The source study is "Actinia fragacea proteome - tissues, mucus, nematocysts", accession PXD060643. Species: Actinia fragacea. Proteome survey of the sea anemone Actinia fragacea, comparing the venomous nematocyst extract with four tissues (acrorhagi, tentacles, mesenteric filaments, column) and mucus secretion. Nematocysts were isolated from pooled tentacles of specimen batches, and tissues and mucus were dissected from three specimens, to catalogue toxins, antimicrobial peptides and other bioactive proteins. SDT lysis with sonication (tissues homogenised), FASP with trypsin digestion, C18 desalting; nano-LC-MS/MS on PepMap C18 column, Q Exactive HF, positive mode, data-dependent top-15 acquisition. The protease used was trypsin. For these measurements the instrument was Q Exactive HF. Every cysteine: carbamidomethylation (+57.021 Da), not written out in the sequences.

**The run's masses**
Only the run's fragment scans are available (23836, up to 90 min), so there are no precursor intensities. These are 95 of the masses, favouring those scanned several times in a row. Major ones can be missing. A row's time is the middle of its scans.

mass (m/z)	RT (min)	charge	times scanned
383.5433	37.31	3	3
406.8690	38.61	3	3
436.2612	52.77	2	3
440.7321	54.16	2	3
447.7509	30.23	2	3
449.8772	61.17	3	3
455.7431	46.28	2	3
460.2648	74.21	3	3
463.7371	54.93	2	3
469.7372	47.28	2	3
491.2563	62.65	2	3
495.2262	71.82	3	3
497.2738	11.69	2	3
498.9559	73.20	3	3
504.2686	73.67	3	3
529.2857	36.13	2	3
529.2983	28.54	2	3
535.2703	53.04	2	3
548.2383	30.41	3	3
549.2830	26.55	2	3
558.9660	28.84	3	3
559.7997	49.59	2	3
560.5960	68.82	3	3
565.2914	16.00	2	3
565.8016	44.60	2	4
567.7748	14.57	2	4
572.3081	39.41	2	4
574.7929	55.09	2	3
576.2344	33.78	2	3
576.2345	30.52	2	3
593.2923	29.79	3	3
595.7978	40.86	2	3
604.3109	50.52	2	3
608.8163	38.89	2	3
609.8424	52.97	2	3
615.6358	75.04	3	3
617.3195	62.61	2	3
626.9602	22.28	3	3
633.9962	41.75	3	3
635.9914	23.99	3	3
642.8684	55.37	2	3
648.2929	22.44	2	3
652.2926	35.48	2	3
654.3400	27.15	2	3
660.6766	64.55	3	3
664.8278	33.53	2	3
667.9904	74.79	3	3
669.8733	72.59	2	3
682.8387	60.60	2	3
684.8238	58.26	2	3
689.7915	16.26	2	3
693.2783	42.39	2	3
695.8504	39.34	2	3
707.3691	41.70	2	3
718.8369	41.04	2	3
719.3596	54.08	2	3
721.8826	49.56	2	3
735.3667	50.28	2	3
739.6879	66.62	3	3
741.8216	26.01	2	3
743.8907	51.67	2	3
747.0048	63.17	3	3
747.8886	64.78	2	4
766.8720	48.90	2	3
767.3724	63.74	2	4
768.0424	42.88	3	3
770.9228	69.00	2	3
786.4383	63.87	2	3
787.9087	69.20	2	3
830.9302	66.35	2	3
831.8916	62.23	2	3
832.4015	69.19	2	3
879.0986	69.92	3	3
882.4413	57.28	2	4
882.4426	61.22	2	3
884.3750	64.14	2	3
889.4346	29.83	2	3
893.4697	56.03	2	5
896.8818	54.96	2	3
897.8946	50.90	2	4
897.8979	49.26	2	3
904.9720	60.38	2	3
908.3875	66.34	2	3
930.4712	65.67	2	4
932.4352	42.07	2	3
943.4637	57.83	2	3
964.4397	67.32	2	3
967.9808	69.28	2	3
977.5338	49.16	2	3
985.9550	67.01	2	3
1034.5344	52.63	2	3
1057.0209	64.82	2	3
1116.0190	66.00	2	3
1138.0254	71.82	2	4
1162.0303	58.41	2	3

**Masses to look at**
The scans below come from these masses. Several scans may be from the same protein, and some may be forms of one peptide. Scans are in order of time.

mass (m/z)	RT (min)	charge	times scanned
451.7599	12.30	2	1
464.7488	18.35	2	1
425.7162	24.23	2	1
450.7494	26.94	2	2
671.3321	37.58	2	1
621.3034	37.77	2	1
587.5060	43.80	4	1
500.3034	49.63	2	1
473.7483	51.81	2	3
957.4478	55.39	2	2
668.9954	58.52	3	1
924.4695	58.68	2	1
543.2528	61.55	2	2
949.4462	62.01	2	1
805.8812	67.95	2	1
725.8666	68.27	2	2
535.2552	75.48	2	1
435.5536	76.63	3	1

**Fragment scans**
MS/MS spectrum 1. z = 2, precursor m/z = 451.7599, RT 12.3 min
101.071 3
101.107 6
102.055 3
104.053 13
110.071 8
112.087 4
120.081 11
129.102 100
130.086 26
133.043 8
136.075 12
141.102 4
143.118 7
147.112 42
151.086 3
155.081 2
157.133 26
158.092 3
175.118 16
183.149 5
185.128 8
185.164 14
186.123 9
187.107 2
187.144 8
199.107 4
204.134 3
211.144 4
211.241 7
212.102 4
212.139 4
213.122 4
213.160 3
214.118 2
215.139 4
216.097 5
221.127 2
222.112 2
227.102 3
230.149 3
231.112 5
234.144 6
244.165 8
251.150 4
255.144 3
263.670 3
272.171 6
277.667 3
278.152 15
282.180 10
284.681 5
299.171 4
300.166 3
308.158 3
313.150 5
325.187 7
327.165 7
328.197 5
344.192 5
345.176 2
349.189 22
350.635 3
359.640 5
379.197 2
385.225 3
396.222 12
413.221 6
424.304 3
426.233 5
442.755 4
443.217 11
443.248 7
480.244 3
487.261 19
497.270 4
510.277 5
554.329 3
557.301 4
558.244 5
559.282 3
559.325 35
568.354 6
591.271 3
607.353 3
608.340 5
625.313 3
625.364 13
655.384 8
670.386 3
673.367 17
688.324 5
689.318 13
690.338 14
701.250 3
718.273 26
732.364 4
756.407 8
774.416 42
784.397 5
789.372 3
Leading candidate: KTNPIAMK (confidence 0.99)
Protein: phosphoenolpyruvate carboxykinase (GTP) (LOC116303070, A0A6P8IMW7, Actinia tenebrosa)
Identified fragments: 101.107 a1 | 104.053 Imm-M | 129.102 y1-H2O | 130.086 y1-NH3 | 147.112 y1 | 212.139 b2-H2O | 213.122 b2-NH3 | 221.127 b4++ | 230.149 b2 | 277.667 b5++ | 278.152 y2 | 282.180 int(PIA) | 313.150 int(TNP) | 325.187 int(NPI) | 327.165 b3-NH3 | 344.192 b3 | 349.189 y3 | 379.197 y7-NH3++ | 396.222 int(NPIA) | 413.221 int(PIAM) | 426.233 int(TNPI) | 442.755 prec-H2O++ | 443.248 prec-NH3++ | 554.329 b5 | 559.325 y5 | 607.353 b6-H2O | 608.340 b6-NH3 | 625.364 b6 | 673.367 y6 | 756.407 b7 | 774.416 y7

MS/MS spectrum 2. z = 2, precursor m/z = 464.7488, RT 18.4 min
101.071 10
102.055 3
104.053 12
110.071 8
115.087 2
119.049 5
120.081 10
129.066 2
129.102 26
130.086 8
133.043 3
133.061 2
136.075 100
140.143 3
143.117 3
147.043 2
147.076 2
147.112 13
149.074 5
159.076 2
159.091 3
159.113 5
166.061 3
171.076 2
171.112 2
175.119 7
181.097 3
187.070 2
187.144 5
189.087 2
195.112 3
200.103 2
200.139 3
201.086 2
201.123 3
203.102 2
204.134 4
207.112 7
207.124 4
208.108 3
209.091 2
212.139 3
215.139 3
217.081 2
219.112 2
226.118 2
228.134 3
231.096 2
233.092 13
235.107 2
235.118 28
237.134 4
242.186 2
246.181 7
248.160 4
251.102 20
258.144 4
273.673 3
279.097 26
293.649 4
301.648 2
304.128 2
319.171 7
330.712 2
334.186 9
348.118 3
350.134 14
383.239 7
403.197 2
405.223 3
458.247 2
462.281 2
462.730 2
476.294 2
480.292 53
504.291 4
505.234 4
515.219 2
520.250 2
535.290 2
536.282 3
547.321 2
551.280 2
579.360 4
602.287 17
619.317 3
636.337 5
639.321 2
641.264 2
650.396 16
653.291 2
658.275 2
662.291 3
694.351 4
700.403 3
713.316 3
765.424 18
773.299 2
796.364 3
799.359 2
Leading candidate: YDAVPHVK (confidence 0.99)
Protein: phosphoenolpyruvate carboxykinase (GTP) (LOC116303070, A0A6P8IMW7, Actinia tenebrosa)
Identified fragments: 110.071 Imm-H | 129.102 y1-H2O | 130.086 y1-NH3 | 136.075 Imm-Y | 143.117 int(AV-CO) | 147.112 y1 | 159.076 int(DA-CO) | 171.112 int(AV) | 187.070 int(DA) | 207.124 int(PH-CO) | 235.118 int(PH) | 237.134 int(HV) | 246.181 y2 | 251.102 a2 | 279.097 b2 | 334.186 int(VPH) | 350.134 b3 | 383.239 y3 | 405.223 int(AVPH) | 462.281 y4-H2O | 480.292 y4 | 579.360 y5 | 650.396 y6 | 765.424 y7

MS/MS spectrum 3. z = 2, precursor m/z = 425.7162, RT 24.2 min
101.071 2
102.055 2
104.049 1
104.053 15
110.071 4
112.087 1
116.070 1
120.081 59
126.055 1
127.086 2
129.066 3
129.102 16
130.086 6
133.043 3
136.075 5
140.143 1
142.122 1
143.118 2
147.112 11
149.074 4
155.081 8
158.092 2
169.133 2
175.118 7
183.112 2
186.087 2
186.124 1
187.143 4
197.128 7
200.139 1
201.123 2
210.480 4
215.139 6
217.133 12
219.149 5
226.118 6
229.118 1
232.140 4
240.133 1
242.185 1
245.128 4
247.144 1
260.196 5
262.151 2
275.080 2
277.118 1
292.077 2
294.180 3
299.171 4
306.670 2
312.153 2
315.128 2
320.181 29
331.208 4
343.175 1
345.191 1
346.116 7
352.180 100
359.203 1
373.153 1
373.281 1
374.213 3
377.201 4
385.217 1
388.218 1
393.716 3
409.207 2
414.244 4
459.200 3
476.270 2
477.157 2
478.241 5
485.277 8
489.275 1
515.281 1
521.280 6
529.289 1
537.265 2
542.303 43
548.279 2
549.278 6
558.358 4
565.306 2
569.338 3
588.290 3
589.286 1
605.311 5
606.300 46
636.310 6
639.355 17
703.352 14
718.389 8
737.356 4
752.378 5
Leading candidate: FPGAM[Oxidation]VGR (confidence 0.99)
Protein: phosphoenolpyruvate carboxykinase (GTP) (LOC116303070, A0A6P8IMW7, Actinia tenebrosa)
Identified fragments: 101.071 int(GA-CO) | 104.053 Imm-M | 112.087 Imm-R-NH3 | 120.081 Imm-F | 127.086 int(PG-CO) | 129.066 int(GA) | 155.081 int(PG) | 158.092 y1-NH3 | 175.118 y1 | 217.133 a2 | 226.118 int(PGA) | 232.140 y2 | 245.128 b2 | 320.181 y7-CH4SO++ | 331.208 y3 | 352.180 y7++ | 373.153 int(PGAM[Oxidation]) | 393.716 prec-CH4SO++ | 414.244 y4-CH4SO | 478.241 y4 | 542.303 y6-CH4SO | 549.278 y5 | 606.300 y6 | 639.355 y7-CH4SO | 703.352 y7

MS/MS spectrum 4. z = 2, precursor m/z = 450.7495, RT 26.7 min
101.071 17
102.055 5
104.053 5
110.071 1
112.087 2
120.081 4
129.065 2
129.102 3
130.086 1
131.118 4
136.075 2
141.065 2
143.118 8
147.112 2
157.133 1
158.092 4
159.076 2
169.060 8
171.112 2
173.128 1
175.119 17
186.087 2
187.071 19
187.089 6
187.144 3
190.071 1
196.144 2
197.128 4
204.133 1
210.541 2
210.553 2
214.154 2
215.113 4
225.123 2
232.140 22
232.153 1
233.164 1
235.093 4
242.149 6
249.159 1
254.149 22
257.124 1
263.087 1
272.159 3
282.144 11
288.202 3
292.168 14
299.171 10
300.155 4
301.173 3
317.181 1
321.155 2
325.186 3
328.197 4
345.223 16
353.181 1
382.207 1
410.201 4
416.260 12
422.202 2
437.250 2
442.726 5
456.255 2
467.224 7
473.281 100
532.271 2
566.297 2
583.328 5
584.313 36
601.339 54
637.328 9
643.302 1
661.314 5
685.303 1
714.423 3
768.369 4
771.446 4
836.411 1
Leading candidate: EGIQGALGR (confidence 0.99)
Protein: phosphoenolpyruvate carboxykinase (GTP) (LOC116303070, A0A6P8IMW7, Actinia tenebrosa)
Identified fragments: 101.071 Imm-Q | 102.055 a1 | 112.087 Imm-R-NH3 | 129.065 int(GA) | 143.118 int(GI-CO) | 158.092 y1-NH3 | 159.076 a2 | 169.060 b2-H2O | 171.112 int(GI) | 175.119 y1 | 186.087 int(QG) | 187.071 b2 | 214.154 int(IQ-CO) | 215.113 y2-NH3 | 232.140 y2 | 242.149 int(IQ) | 257.124 int(QGA) | 272.159 a3 | 282.144 b3-H2O | 299.171 int(GIQ) | 300.155 b3 | 301.173 y6++ | 328.197 y3-NH3 | 345.223 y3 | 410.201 b4-H2O | 416.260 y4 | 456.255 y5-NH3 | 467.224 b5-H2O | 473.281 y5 | 584.313 y6-NH3 | 601.339 y6 | 714.423 y7 | 771.446 y8

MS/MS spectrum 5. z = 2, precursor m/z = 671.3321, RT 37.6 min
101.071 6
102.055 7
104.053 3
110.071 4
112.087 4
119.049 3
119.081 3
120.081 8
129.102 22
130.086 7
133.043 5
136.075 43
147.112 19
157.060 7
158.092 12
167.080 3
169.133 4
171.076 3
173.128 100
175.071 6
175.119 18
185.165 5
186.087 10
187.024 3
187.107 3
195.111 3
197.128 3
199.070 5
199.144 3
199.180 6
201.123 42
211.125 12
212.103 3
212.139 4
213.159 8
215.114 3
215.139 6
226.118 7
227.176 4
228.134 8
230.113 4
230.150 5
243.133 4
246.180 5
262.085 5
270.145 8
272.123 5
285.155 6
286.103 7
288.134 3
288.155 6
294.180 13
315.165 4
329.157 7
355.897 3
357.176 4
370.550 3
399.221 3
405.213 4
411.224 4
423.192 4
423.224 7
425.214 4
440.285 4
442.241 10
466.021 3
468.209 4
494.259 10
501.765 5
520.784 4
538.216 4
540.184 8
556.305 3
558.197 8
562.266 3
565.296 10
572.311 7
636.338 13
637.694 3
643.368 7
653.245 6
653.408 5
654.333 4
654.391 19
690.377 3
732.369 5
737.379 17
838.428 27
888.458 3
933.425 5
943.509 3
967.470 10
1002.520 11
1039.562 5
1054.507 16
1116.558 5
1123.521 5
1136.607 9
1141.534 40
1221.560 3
Leading candidate: SLSSETTAAAEFK (confidence 0.99)
Protein: phosphoenolpyruvate carboxykinase (GTP) (LOC116303070, A0A6P8IMW7, Actinia tenebrosa)
Identified fragments: 102.055 Imm-E | 120.081 Imm-F | 129.102 y1-H2O | 130.086 y1-NH3 | 147.112 y1 | 157.060 int(SS-H2O) | 173.128 a2 | 175.071 int(SS) | 201.123 b2 | 270.145 b3-H2O | 272.123 int(AAE) | 288.155 b3 | 294.180 y2 | 315.165 int(TAAA) | 357.176 b4-H2O | 405.213 y3-H2O | 423.224 y3 | 494.259 y4 | 562.266 y11-H2O++ | 565.296 y5 | 636.338 y6 | 737.379 y7 | 838.428 y8 | 967.470 y9 | 1054.507 y10 | 1123.521 y11-H2O | 1141.534 y11

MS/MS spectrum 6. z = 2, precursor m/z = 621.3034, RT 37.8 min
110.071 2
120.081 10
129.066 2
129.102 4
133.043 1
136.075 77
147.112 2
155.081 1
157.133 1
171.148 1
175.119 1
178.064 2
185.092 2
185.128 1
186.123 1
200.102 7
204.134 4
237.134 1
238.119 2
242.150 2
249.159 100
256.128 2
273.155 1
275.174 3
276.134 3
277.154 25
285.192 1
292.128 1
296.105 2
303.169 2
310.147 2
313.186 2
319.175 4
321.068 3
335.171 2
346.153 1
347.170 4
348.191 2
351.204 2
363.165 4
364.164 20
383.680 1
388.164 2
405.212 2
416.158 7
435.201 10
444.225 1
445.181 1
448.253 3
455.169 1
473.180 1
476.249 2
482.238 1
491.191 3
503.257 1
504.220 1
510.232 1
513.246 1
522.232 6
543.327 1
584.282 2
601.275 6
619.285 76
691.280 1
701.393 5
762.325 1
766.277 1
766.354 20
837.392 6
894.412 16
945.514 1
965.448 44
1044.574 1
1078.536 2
Leading candidate: YIAGAFPSACGK (confidence 0.99)
Protein: phosphoenolpyruvate carboxykinase (GTP) (LOC116303070, A0A6P8IMW7, Actinia tenebrosa)
Identified fragments: 120.081 Imm-F | 129.066 int(AG) | 129.102 y1-H2O | 133.043 Imm-C(cam) | 136.075 Imm-Y | 147.112 y1 | 157.133 int(IA-CO) | 185.092 int(PS) | 185.128 int(IA) | 186.123 y2-H2O | 200.102 int(AGA) | 204.134 y2 | 238.119 int(PSA-H2O) | 242.150 int(IAG) | 249.159 a2 | 256.128 int(PSA) | 276.134 int(GAF) | 277.154 b2 | 310.147 y6++ | 313.186 int(IAGA) | 346.153 y3-H2O | 347.170 int(AGAF) | 348.191 b3 | 364.164 y3 | 383.680 y7++ | 405.212 b4 | 416.158 int(PSAC) | 435.201 y4 | 448.253 a5 | 473.180 int(PSACG) | 476.249 b5 | 504.220 y5-H2O | 522.232 y5 | 601.275 y6-H2O | 619.285 y6 | 766.354 y7 | 837.392 y8 | 894.412 y9 | 965.448 y10 | 1078.536 y11

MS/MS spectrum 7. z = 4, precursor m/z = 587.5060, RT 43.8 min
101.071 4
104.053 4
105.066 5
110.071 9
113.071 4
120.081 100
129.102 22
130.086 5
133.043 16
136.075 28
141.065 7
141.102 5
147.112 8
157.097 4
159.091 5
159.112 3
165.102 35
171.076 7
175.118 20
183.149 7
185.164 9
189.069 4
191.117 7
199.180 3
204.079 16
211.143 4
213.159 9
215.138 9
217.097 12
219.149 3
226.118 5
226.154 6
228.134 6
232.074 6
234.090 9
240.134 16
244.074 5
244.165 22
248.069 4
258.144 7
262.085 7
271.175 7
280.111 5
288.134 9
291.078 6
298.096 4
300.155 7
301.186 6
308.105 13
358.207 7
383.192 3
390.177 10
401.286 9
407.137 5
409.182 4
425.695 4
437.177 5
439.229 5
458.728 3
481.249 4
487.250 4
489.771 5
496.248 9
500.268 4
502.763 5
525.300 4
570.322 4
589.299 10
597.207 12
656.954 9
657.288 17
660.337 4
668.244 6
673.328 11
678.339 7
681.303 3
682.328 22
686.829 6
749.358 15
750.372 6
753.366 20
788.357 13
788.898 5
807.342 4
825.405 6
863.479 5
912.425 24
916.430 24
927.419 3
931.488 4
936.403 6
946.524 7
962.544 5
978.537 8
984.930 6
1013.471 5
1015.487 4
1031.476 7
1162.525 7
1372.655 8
Leading candidate: FCAPSDHCPIMDKDWENPK (confidence 0.99)
Protein: phosphoenolpyruvate carboxykinase (GTP) (LOC116303070, A0A6P8IMW7, Actinia tenebrosa)
Identified fragments: 104.053 Imm-M | 110.071 Imm-H | 120.081 Imm-F | 129.102 y1-H2O | 130.086 y1-NH3 | 133.043 Imm-C(cam) | 147.112 y1 | 159.091 Imm-W | 226.154 y2-H2O | 244.165 y2 | 280.111 a2 | 308.105 b2 | 358.207 y3 | 437.177 int(PSDH) | 458.728 y7++ | 487.250 y4 | 597.207 int(PSDHC) | 656.954 y16+++ | 657.288 y16+++ isotope | 673.328 y5 | 686.829 y11++ | 788.357 y6 | 936.403 y15++ | 984.930 y16++ | 1013.471 y8-H2O | 1031.476 y8 | 1162.525 y9 | 1372.655 y11

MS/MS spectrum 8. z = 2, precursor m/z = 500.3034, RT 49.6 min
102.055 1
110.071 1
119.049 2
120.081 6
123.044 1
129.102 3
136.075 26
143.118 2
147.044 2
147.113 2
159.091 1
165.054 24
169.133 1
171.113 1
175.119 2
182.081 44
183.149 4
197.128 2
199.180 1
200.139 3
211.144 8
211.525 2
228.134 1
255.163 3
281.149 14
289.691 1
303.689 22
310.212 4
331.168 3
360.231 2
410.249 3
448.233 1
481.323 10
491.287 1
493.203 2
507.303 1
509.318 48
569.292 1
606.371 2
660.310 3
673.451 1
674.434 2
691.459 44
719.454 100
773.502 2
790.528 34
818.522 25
Leading candidate: RPVGVPLVY (confidence 0.98)
Protein: phosphoenolpyruvate carboxykinase (GTP) (LOC116303070, A0A6P8IMW7, Actinia tenebrosa)
Identified fragments: 136.075 Imm-Y | 169.133 int(PV-CO) | 182.081 y1 | 183.149 int(PL-CO) | 197.128 int(PV) | 211.144 int(PL) | 255.163 b5++ | 281.149 y2 | 303.689 b6++ | 310.212 int(VPL) | 360.231 b7++ | 410.249 b4 | 481.323 a5 | 491.287 y4 | 509.318 b5 | 606.371 b6 | 691.459 a7 | 719.454 b7 | 790.528 a8 | 818.522 b8

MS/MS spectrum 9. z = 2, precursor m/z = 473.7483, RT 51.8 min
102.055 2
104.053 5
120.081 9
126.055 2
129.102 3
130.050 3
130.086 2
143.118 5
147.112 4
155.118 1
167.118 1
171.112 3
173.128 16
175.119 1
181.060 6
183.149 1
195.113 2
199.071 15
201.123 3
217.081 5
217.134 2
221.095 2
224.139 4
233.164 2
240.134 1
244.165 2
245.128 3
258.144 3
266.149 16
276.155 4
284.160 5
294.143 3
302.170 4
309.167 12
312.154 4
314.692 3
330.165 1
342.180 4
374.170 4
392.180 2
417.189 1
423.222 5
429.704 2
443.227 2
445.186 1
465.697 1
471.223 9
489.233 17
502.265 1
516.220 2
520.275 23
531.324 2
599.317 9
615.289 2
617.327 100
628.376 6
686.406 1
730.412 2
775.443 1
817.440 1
Leading candidate: [Acetyl]-SSLPPFEK (confidence 0.99)
Protein: phosphoenolpyruvate carboxykinase (GTP) (LOC116303070, A0A6P8IMW7, Actinia tenebrosa)
Identified fragments: 102.055 a1 | 120.081 Imm-F | 129.102 y1-H2O | 130.050 b1 | 130.086 y1-NH3 | 147.112 y1 | 167.118 int(PP-CO) | 173.128 int(SL-CO) | 195.113 int(PP) | 199.071 b2-H2O | 201.123 int(SL) | 217.081 b2 | 217.134 int(PF-CO) | 245.128 int(PF) | 258.144 y2-H2O | 276.155 y2 | 302.170 a3 | 309.167 y5++ | 312.154 b3-H2O | 330.165 b3 | 342.180 int(PPF) | 374.170 int(PFE) | 423.222 y3 | 471.223 int(PPFE) | 502.265 y4-H2O | 520.275 y4 | 599.317 y5-H2O | 617.327 y5 | 730.412 y6 | 817.440 y7

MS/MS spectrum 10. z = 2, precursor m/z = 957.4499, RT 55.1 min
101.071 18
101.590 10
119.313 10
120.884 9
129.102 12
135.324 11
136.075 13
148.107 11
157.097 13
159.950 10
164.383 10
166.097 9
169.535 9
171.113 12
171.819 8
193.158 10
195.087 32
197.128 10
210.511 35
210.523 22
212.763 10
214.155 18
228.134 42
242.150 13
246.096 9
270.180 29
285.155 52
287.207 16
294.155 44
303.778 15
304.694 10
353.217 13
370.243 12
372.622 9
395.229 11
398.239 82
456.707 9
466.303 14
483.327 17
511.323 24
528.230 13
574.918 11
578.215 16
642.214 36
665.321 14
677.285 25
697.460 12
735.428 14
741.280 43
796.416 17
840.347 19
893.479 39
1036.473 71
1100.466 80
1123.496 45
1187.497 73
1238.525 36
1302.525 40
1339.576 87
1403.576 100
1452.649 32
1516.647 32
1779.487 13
Leading candidate: IGVQITDSPYVVCCM[Oxidation]R (confidence 0.99)
Protein: phosphoenolpyruvate carboxykinase (GTP) (LOC116303070, A0A6P8IMW7, Actinia tenebrosa)
Identified fragments: 101.071 Imm-Q | 129.102 int(GV-CO) | 136.075 Imm-Y | 157.097 int(GV) | 171.113 b2 | 214.155 int(QI-CO) | 228.134 int(VQ) | 242.150 int(QI) | 270.180 b3 | 285.155 int(GVQ) | 370.243 a4 | 398.239 b4 | 483.327 a5 | 511.323 b5 | 578.215 y4-CH4SO | 642.214 y4 | 677.285 y5-CH4SO | 741.280 y5 | 796.416 b8-H2O | 840.347 y6 | 1036.473 y8-CH4SO | 1100.466 y8 | 1123.496 y9-CH4SO | 1187.497 y9 | 1238.525 y10-CH4SO | 1302.525 y10 | 1339.576 y11-CH4SO | 1403.576 y11 | 1452.649 y12-CH4SO | 1516.647 y12

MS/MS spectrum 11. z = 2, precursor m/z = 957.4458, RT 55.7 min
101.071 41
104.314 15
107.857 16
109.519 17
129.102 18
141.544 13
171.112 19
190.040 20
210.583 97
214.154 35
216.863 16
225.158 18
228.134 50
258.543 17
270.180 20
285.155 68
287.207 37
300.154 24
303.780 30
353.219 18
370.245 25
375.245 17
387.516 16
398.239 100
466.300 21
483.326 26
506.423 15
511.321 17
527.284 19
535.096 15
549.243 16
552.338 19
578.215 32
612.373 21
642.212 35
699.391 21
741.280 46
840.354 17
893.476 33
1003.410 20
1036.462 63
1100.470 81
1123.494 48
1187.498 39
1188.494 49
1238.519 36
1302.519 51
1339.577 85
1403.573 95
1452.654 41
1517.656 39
The same precursor as scan 10. The peaks in common include that scan's b5, y4, y5, y6, y8, y9, y10 and y11.
Leading candidate: IGVQITDSPYVVCCM[Oxidation]R (confidence 0.99)
Protein: phosphoenolpyruvate carboxykinase (GTP) (LOC116303070, A0A6P8IMW7, Actinia tenebrosa)
Identified fragments: 101.071 Imm-Q | 171.112 b2 | 270.180 b3 | 285.155 int(GVQ) | 370.245 a4 | 398.239 b4 | 483.326 a5 | 511.321 b5 | 578.215 y4-CH4SO | 612.373 b6 | 642.212 y4 | 741.280 y5 | 840.354 y6 | 893.476 b9-H2O | 1003.410 y7 | 1036.462 y8-CH4SO | 1100.470 y8 | 1123.494 y9-CH4SO | 1187.498 y9 | 1188.494 y9 isotope | 1238.519 y10-CH4SO | 1302.519 y10 | 1339.577 y11-CH4SO | 1403.573 y11 | 1452.654 y12-CH4SO

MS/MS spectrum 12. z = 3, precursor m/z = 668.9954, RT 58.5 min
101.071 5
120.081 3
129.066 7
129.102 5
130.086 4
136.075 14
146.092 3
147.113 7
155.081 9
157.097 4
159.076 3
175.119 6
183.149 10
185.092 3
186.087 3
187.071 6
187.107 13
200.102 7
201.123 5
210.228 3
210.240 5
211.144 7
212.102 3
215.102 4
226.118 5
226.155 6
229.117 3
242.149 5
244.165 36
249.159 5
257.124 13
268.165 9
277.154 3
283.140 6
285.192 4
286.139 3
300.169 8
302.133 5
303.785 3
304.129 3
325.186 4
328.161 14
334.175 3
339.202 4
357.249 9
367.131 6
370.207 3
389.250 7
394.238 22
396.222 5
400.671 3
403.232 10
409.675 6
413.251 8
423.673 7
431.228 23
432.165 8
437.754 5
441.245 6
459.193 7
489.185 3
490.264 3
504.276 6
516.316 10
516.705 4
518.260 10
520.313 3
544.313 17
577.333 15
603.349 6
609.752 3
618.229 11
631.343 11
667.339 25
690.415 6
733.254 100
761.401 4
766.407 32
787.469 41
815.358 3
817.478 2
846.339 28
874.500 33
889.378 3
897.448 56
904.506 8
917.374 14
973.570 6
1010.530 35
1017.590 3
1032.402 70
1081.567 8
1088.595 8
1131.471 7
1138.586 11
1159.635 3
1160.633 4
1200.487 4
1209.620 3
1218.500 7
Leading candidate: RCDGEDLADVSPIGYIPK (confidence 0.99)
Protein: phosphoenolpyruvate carboxykinase (GTP) (LOC116303070, A0A6P8IMW7, Actinia tenebrosa)
Identified fragments: 129.102 y1-H2O | 130.086 y1-NH3 | 136.075 Imm-Y | 147.113 y1 | 157.097 int(SP-CO) | 159.076 int(GE-CO) | 183.149 int(PI-CO) | 185.092 int(SP) | 187.071 int(GE) | 187.107 int(VS) | 201.123 int(DL-CO) | 211.144 int(PI) | 215.102 int(DV) | 226.155 y2-H2O | 229.117 int(DL) | 244.165 y2 | 249.159 int(YI-CO) | 268.165 int(PIG) | 277.154 int(YI) | 286.139 int(ADV) | 302.133 int(DVS) | 334.175 int(IGY) | 357.249 y3 | 367.131 b6++ | 394.238 y7++ | 423.673 b7++ | 431.228 int(PIGY) | 432.165 b3 | 437.754 y8++ | 459.193 b8++ | 489.185 b4 | 516.705 b9++ | 520.313 y4 | 544.313 int(PIGYI) | 577.333 y5 | 609.752 b11++ | 618.229 b5 | 690.415 y6 | 733.254 b6 | 787.469 y7 | 846.339 b7 | 874.500 y8 | 889.378 a8 | 917.374 b8 | 973.570 y9 | 1032.402 b9 | 1088.595 y10 | 1131.471 b10 | 1159.635 y11 | 1160.633 y11 isotope | 1200.487 b11-H2O | 1218.500 b11

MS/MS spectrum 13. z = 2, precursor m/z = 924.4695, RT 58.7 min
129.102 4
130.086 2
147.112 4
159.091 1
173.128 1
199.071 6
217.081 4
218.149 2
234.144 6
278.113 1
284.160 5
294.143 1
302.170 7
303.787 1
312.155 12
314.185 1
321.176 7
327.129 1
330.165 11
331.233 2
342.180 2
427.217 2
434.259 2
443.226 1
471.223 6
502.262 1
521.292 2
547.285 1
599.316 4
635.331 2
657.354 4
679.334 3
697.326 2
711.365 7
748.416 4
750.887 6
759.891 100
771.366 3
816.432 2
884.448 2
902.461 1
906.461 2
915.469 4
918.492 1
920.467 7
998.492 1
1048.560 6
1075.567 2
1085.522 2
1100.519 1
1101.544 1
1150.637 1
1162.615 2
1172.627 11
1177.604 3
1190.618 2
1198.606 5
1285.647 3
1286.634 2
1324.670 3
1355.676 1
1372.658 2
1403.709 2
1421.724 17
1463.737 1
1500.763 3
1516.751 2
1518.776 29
Against scan 9, the neutral mass is about 901.44 Da heavier. Shared peaks include that scan's b2, b3 and y1. Shifted by that mass, divided by the ion's charge: that scan's y2 to 1177.604 (y11 here), y3 to 1324.670 (y12 here), y4 to 1421.724 (y13 here), y5 to 1518.776 (y14 here), y5++ to 759.891 (y14++ here).
Leading candidate: [Acetyl]-SSLPPFEKGDLNSLSSK (confidence 0.99)
Protein: phosphoenolpyruvate carboxykinase (GTP) (LOC116303070, A0A6P8IMW7, Actinia tenebrosa)
Identified fragments: 129.102 y1-H2O | 130.086 y1-NH3 | 147.112 y1 | 199.071 b2-H2O | 217.081 b2 | 234.144 y2 | 302.170 a3 | 312.155 b3-H2O | 321.176 y3 | 330.165 b3 | 342.180 int(PPF) | 427.217 b4 | 434.259 y4 | 471.223 int(PPFE) | 502.262 int(PFEK) | 521.292 y5 | 599.316 int(PPFEK) | 635.331 y6 | 711.365 y13++ | 748.416 y7 | 750.887 y14-H2O++ | 759.891 y14++ | 816.432 y15++ | 902.461 y9-H2O | 915.469 prec-H2O++ | 920.467 y9 | 1048.560 y10 | 1100.519 b10 | 1177.604 y11 | 1324.670 y12 | 1403.709 y13-H2O | 1421.724 y13 | 1500.763 y14-H2O | 1518.776 y14

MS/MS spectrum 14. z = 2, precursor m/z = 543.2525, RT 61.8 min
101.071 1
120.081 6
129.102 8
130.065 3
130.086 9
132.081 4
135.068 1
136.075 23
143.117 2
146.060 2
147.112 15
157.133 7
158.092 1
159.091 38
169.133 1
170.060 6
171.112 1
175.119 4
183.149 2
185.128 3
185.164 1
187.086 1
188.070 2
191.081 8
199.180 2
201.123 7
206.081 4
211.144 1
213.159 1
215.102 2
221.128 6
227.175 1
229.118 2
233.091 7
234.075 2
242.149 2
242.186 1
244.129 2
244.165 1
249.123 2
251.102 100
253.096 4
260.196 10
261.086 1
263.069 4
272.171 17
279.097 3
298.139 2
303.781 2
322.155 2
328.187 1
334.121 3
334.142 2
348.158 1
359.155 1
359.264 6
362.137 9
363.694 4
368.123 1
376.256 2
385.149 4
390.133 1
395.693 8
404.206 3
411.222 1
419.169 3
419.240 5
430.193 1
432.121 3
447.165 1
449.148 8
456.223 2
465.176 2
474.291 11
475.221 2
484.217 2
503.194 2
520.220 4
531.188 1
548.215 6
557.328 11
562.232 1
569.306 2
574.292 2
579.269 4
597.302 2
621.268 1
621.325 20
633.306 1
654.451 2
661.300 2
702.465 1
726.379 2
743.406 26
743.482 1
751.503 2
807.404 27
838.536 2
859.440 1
Leading candidate: DYWM[Oxidation]DVLK (confidence 0.99)
Protein: phosphoenolpyruvate carboxykinase (GTP) (LOC116303070, A0A6P8IMW7, Actinia tenebrosa)
Identified fragments: 129.102 y1-H2O | 130.086 y1-NH3 | 136.075 Imm-Y | 147.112 y1 | 159.091 Imm-W | 185.164 int(VL-CO) | 213.159 int(VL) | 215.102 int(DV) | 242.186 y2-H2O | 251.102 a2 | 260.196 y2 | 261.086 b2-H2O | 263.069 int(M[Oxidation]D) | 279.097 b2 | 328.187 int(DVL) | 334.121 int(WM[Oxidation]) | 359.264 y3 | 362.137 int(M[Oxidation]DV) | 395.693 y6-NH3++ | 404.206 y6++ | 447.165 b3-H2O | 449.148 int(WM[Oxidation]D) | 465.176 b3 | 474.291 y4 | 475.221 int(M[Oxidation]DVL) | 548.215 b4-CH4SO | 557.328 y5-CH4SO | 621.325 y5 | 743.406 y6-CH4SO | 807.404 y6

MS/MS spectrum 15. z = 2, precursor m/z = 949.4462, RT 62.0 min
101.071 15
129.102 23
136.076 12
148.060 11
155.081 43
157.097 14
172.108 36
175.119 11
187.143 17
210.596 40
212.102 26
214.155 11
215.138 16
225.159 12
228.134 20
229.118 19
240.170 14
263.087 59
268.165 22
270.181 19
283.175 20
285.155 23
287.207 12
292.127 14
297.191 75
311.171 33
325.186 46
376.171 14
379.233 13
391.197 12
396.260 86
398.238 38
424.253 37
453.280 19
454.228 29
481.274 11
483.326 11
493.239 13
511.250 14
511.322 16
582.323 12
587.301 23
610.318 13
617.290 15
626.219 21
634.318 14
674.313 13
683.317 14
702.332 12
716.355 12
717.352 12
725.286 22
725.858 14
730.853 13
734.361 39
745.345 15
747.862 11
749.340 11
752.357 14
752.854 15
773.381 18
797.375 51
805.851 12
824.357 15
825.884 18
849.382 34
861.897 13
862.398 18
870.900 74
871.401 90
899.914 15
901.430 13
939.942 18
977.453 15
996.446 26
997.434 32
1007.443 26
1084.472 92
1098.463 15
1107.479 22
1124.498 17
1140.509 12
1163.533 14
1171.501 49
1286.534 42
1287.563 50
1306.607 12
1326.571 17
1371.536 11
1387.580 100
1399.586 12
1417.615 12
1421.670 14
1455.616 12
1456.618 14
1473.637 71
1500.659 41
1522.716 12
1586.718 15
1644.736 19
Compared with scan 11, the neutral mass is about 16.00 Da lighter. Recurring here: that scan's b3, b4 and b5. Shifted by that mass: scan 11's y4 to 626.219, y5 to 725.286, y6 to 824.357, y8 to 1084.472, y9 to 1171.501.
Leading candidate: IGVQITDSPYVVCCMR (confidence 0.90)
Protein: phosphoenolpyruvate carboxykinase (GTP) (LOC116303070, A0A6P8IMW7, Actinia tenebrosa)
Identified fragments: 101.071 Imm-Q | 136.076 Imm-Y | 175.119 y1 | 270.181 b3 | 398.238 b4 | 483.326 a5 | 511.322 b5 | 626.219 y4 | 725.286 y5 | 805.851 y13-H2O++ | 824.357 y6 | 1084.472 y8 | 1171.501 y9 | 1286.534 y10 | 1387.580 y11 | 1500.659 y12
Looks chimeric with: VGPGLGEYQFDKETLDE/2 at m/z 948.95, with 148.060 y1 | 157.097 b2 | 263.087 y2 | 311.171 b4 | 376.171 y3 | 424.253 b5 | 481.274 b6 | 610.318 b7 | 773.381 b8 | 849.382 y7 | 996.446 y8 | 1163.533 b11 | 1287.563 y10 | 1473.637 y12 | 1586.718 y13

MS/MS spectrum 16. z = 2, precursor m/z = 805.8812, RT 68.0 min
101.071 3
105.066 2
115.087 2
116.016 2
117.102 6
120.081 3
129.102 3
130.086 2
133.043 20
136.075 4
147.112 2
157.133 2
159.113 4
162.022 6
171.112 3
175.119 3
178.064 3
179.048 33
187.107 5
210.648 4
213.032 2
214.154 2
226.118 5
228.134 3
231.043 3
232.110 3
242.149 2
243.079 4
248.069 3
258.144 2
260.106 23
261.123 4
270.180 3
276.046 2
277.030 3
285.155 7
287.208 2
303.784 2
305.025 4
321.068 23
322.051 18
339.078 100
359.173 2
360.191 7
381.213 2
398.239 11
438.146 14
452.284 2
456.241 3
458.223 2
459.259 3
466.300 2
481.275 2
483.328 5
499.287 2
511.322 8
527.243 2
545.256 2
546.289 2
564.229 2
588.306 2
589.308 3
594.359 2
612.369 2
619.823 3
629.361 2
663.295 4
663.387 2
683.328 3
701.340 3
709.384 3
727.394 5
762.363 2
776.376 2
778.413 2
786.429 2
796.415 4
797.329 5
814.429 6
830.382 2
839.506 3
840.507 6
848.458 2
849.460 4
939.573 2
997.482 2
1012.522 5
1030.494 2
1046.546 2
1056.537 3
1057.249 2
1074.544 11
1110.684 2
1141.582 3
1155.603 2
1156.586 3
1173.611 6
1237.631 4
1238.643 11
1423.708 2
Compared with scan 15, this peptide measures about 287.13 Da lighter. Recurring here: scan 15's b3, b4 and b5. Moved by the same mass: that scan's y5 to 438.146 (y3 here), y8 to 797.329 (y6 here).
Leading candidate: IGVQITDSPYVVCC (confidence 0.99)
Protein: phosphoenolpyruvate carboxykinase (GTP) (LOC116303070, A0A6P8IMW7, Actinia tenebrosa)
Identified fragments: 101.071 Imm-Q | 133.043 Imm-C(cam) | 136.075 Imm-Y | 171.112 b2 | 179.048 y1 | 214.154 int(QI-CO) | 228.134 int(VQ) | 232.110 int(VC-CO) | 242.149 int(QI) | 260.106 int(VC) | 261.123 int(PY) | 270.180 b3 | 285.155 int(GVQ) | 321.068 y2-H2O | 339.078 y2 | 359.173 int(VVC) | 360.191 int(PYV) | 381.213 b4-NH3 | 398.239 b4 | 438.146 y3 | 458.223 int(QITD) | 459.259 int(PYVV) | 483.328 a5 | 511.322 b5 | 594.359 b6-H2O | 612.369 b6 | 709.384 b7-H2O | 727.394 b7 | 786.429 a8 | 796.415 b8-H2O | 797.329 y6 | 814.429 b8 | 1046.546 a10 | 1056.537 b10-H2O | 1074.544 b10 | 1155.603 b11-H2O | 1156.586 b11-NH3 | 1173.611 b11

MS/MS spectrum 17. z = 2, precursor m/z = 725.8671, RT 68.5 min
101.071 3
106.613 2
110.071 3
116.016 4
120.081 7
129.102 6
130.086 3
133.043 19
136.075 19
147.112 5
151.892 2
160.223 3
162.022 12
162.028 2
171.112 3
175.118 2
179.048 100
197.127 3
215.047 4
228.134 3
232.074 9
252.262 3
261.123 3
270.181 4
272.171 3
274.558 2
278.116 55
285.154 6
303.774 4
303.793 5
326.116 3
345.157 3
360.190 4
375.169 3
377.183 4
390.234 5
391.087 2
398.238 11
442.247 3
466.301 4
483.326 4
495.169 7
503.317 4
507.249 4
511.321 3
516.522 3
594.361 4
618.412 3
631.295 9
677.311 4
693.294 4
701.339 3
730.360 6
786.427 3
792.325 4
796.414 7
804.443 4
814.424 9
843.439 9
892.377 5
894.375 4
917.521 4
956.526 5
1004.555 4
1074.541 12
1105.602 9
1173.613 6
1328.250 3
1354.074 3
Against scan 16, the neutral mass is about 160.03 Da lighter. The peaks in common include scan 16's b2, b3, b4, b5, b8, b10, b11 and y1. Shifted by that mass: that scan's y3 to 278.116 (y2 here).
Leading candidate: IGVQITDSPYVVC (confidence 0.99)
Protein: phosphoenolpyruvate carboxykinase (GTP) (LOC116303070, A0A6P8IMW7, Actinia tenebrosa)
Identified fragments: 101.071 Imm-Q | 133.043 Imm-C(cam) | 136.075 Imm-Y | 171.112 b2 | 179.048 y1 | 228.134 int(VQ) | 261.123 int(PY) | 270.181 b3 | 278.116 y2 | 285.154 int(GVQ) | 360.190 int(PYV) | 377.183 y3 | 398.238 b4 | 483.326 a5 | 511.321 b5 | 594.361 b6-H2O | 786.427 a8 | 796.414 b8-H2O | 814.424 b8 | 1074.541 b10 | 1173.613 b11

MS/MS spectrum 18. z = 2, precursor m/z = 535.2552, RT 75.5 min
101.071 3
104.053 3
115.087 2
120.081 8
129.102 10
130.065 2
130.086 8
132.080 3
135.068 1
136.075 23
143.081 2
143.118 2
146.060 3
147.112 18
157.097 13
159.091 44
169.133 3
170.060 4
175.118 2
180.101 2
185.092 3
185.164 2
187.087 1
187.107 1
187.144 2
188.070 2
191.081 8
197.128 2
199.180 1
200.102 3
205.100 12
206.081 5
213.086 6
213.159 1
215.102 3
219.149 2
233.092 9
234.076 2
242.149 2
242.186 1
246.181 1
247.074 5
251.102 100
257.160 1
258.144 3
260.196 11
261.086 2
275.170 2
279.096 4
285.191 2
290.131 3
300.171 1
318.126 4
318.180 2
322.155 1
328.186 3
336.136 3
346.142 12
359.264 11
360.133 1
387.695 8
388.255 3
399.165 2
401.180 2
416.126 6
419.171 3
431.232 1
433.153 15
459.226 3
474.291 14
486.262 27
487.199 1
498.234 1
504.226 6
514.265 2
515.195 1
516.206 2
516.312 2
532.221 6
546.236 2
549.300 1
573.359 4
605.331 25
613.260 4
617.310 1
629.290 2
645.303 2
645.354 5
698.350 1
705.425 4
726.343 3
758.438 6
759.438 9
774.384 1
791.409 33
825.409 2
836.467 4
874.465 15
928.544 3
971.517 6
Relative to scan 14, this peptide measures about 15.99 Da lighter. The peaks in common include that scan's b2, y1, y2, y3 and y4. Shifted by that mass: that scan's y5 to 605.331, y6 to 791.409.
Leading candidate: DYWMDVLK (confidence 0.99)
Protein: phosphoenolpyruvate carboxykinase (GTP) (LOC116303070, A0A6P8IMW7, Actinia tenebrosa)
Identified fragments: 104.053 Imm-M | 129.102 y1-H2O | 130.086 y1-NH3 | 136.075 Imm-Y | 147.112 y1 | 159.091 Imm-W | 185.164 int(VL-CO) | 187.107 int(DV-CO) | 213.159 int(VL) | 215.102 int(DV) | 242.186 y2-H2O | 247.074 int(MD) | 251.102 a2 | 260.196 y2 | 261.086 b2-H2O | 279.096 b2 | 290.131 int(WM-CO) | 318.126 int(WM) | 328.186 int(DVL) | 346.142 int(MDV) | 359.264 y3 | 387.695 y6-NH3++ | 433.153 int(WMD) | 459.226 int(MDVL) | 474.291 y4 | 532.221 int(WMDV) | 605.331 y5 | 774.384 y6-NH3 | 791.409 y6
Looks chimeric with: VPDWVDLVK/2 at m/z 535.80, with 197.128 b2 | 246.181 y2 | 498.234 b4 | 573.359 y5 | 759.438 y6 | 825.409 b7 | 874.465 y7 | 971.517 y8

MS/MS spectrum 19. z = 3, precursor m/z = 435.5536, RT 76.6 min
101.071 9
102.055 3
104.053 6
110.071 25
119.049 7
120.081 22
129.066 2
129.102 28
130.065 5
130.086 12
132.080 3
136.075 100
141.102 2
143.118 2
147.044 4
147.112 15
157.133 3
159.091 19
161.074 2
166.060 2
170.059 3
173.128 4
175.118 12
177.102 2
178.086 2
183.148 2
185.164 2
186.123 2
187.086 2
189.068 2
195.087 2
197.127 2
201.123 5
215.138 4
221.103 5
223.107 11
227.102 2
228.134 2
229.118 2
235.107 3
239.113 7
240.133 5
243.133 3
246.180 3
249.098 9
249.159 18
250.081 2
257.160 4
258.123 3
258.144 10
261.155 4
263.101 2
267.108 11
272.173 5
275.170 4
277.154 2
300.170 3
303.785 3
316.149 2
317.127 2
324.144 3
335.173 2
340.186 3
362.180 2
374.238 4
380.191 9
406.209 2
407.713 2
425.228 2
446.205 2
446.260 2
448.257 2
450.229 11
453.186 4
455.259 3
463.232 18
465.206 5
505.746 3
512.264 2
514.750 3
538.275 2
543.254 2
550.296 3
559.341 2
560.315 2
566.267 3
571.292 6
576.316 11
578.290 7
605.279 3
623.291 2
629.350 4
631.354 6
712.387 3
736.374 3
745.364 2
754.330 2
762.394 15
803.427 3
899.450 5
Leading candidate: YLEHWLGMQK (confidence 0.99)
Protein: phosphoenolpyruvate carboxykinase (GTP) (LOC116303070, A0A6P8IMW7, Actinia tenebrosa)
Identified fragments: 101.071 Imm-Q | 102.055 Imm-E | 104.053 Imm-M | 110.071 Imm-H | 129.102 y1-H2O | 130.086 y1-NH3 | 136.075 Imm-Y | 147.112 y1 | 159.091 Imm-W | 161.074 int(GM-CO) | 189.068 int(GM) | 215.138 int(LE-CO) | 239.113 int(EH-CO) | 243.133 int(LE) | 249.098 int(EH-H2O) | 249.159 a2 | 257.160 y2-H2O | 258.144 y2-NH3 | 267.108 int(EH) | 272.173 int(WL-CO) | 275.170 y2 | 277.154 b2 | 300.170 int(WL) | 317.127 int(GMQ) | 324.144 int(HW) | 362.180 int(LEH-H2O) | 380.191 int(LEH) | 406.209 y3 | 446.205 y4-NH3 | 453.186 int(EHW) | 463.232 y4 | 505.746 y8-H2O++ | 514.750 y8++ | 543.254 b4 | 566.267 int(LEHW) | 571.292 y9++ | 576.316 y5 | 745.364 y6-NH3 | 762.394 y6

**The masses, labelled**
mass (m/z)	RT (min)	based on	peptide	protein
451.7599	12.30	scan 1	KTNPIAMK	phosphoenolpyruvate carboxykinase (GTP) (A0A6P8IMW7)
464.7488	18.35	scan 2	YDAVPHVK	phosphoenolpyruvate carboxykinase (GTP) (A0A6P8IMW7)
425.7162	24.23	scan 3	FPGAM[Oxidation]VGR	phosphoenolpyruvate carboxykinase (GTP) (A0A6P8IMW7)
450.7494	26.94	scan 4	EGIQGALGR	phosphoenolpyruvate carboxykinase (GTP) (A0A6P8IMW7)
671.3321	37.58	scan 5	SLSSETTAAAEFK	phosphoenolpyruvate carboxykinase (GTP) (A0A6P8IMW7)
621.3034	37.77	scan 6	YIAGAFPSACGK	phosphoenolpyruvate carboxykinase (GTP) (A0A6P8IMW7)
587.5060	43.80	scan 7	FCAPSDHCPIMDKDWENPK	phosphoenolpyruvate carboxykinase (GTP) (A0A6P8IMW7)
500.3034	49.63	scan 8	RPVGVPLVY	phosphoenolpyruvate carboxykinase (GTP) (A0A6P8IMW7)
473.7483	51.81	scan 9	[Acetyl]-SSLPPFEK	phosphoenolpyruvate carboxykinase (GTP) (A0A6P8IMW7)
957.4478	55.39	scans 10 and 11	IGVQITDSPYVVCCM[Oxidation]R	phosphoenolpyruvate carboxykinase (GTP) (A0A6P8IMW7)
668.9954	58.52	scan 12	RCDGEDLADVSPIGYIPK	phosphoenolpyruvate carboxykinase (GTP) (A0A6P8IMW7)
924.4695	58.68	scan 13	[Acetyl]-SSLPPFEKGDLNSLSSK	phosphoenolpyruvate carboxykinase (GTP) (A0A6P8IMW7)
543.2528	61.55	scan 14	DYWM[Oxidation]DVLK	phosphoenolpyruvate carboxykinase (GTP) (A0A6P8IMW7)
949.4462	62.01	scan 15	IGVQITDSPYVVCCMR	phosphoenolpyruvate carboxykinase (GTP) (A0A6P8IMW7)
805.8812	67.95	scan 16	IGVQITDSPYVVCC	phosphoenolpyruvate carboxykinase (GTP) (A0A6P8IMW7)
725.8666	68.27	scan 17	IGVQITDSPYVVC	phosphoenolpyruvate carboxykinase (GTP) (A0A6P8IMW7)
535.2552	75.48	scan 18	DYWMDVLK	phosphoenolpyruvate carboxykinase (GTP) (A0A6P8IMW7)
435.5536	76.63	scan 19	YLEHWLGMQK	phosphoenolpyruvate carboxykinase (GTP) (A0A6P8IMW7)

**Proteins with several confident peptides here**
- Scans 1, 2, 3, 4, 5, 6, 7, 8, 9, 10, 11, 12, 13, 14, 15, 16, 17, 18 and 19: 16 peptides of phosphoenolpyruvate carboxykinase (GTP) (LOC116303070, A0A6P8IMW7, Actinia tenebrosa). These scans cover residues 31-47, 121-137, 152-159, 178-193, 302-313, 365-372, 428-446, 459-467, 481-493, 515-524, 564-581 and 604-611 of its 644 residues.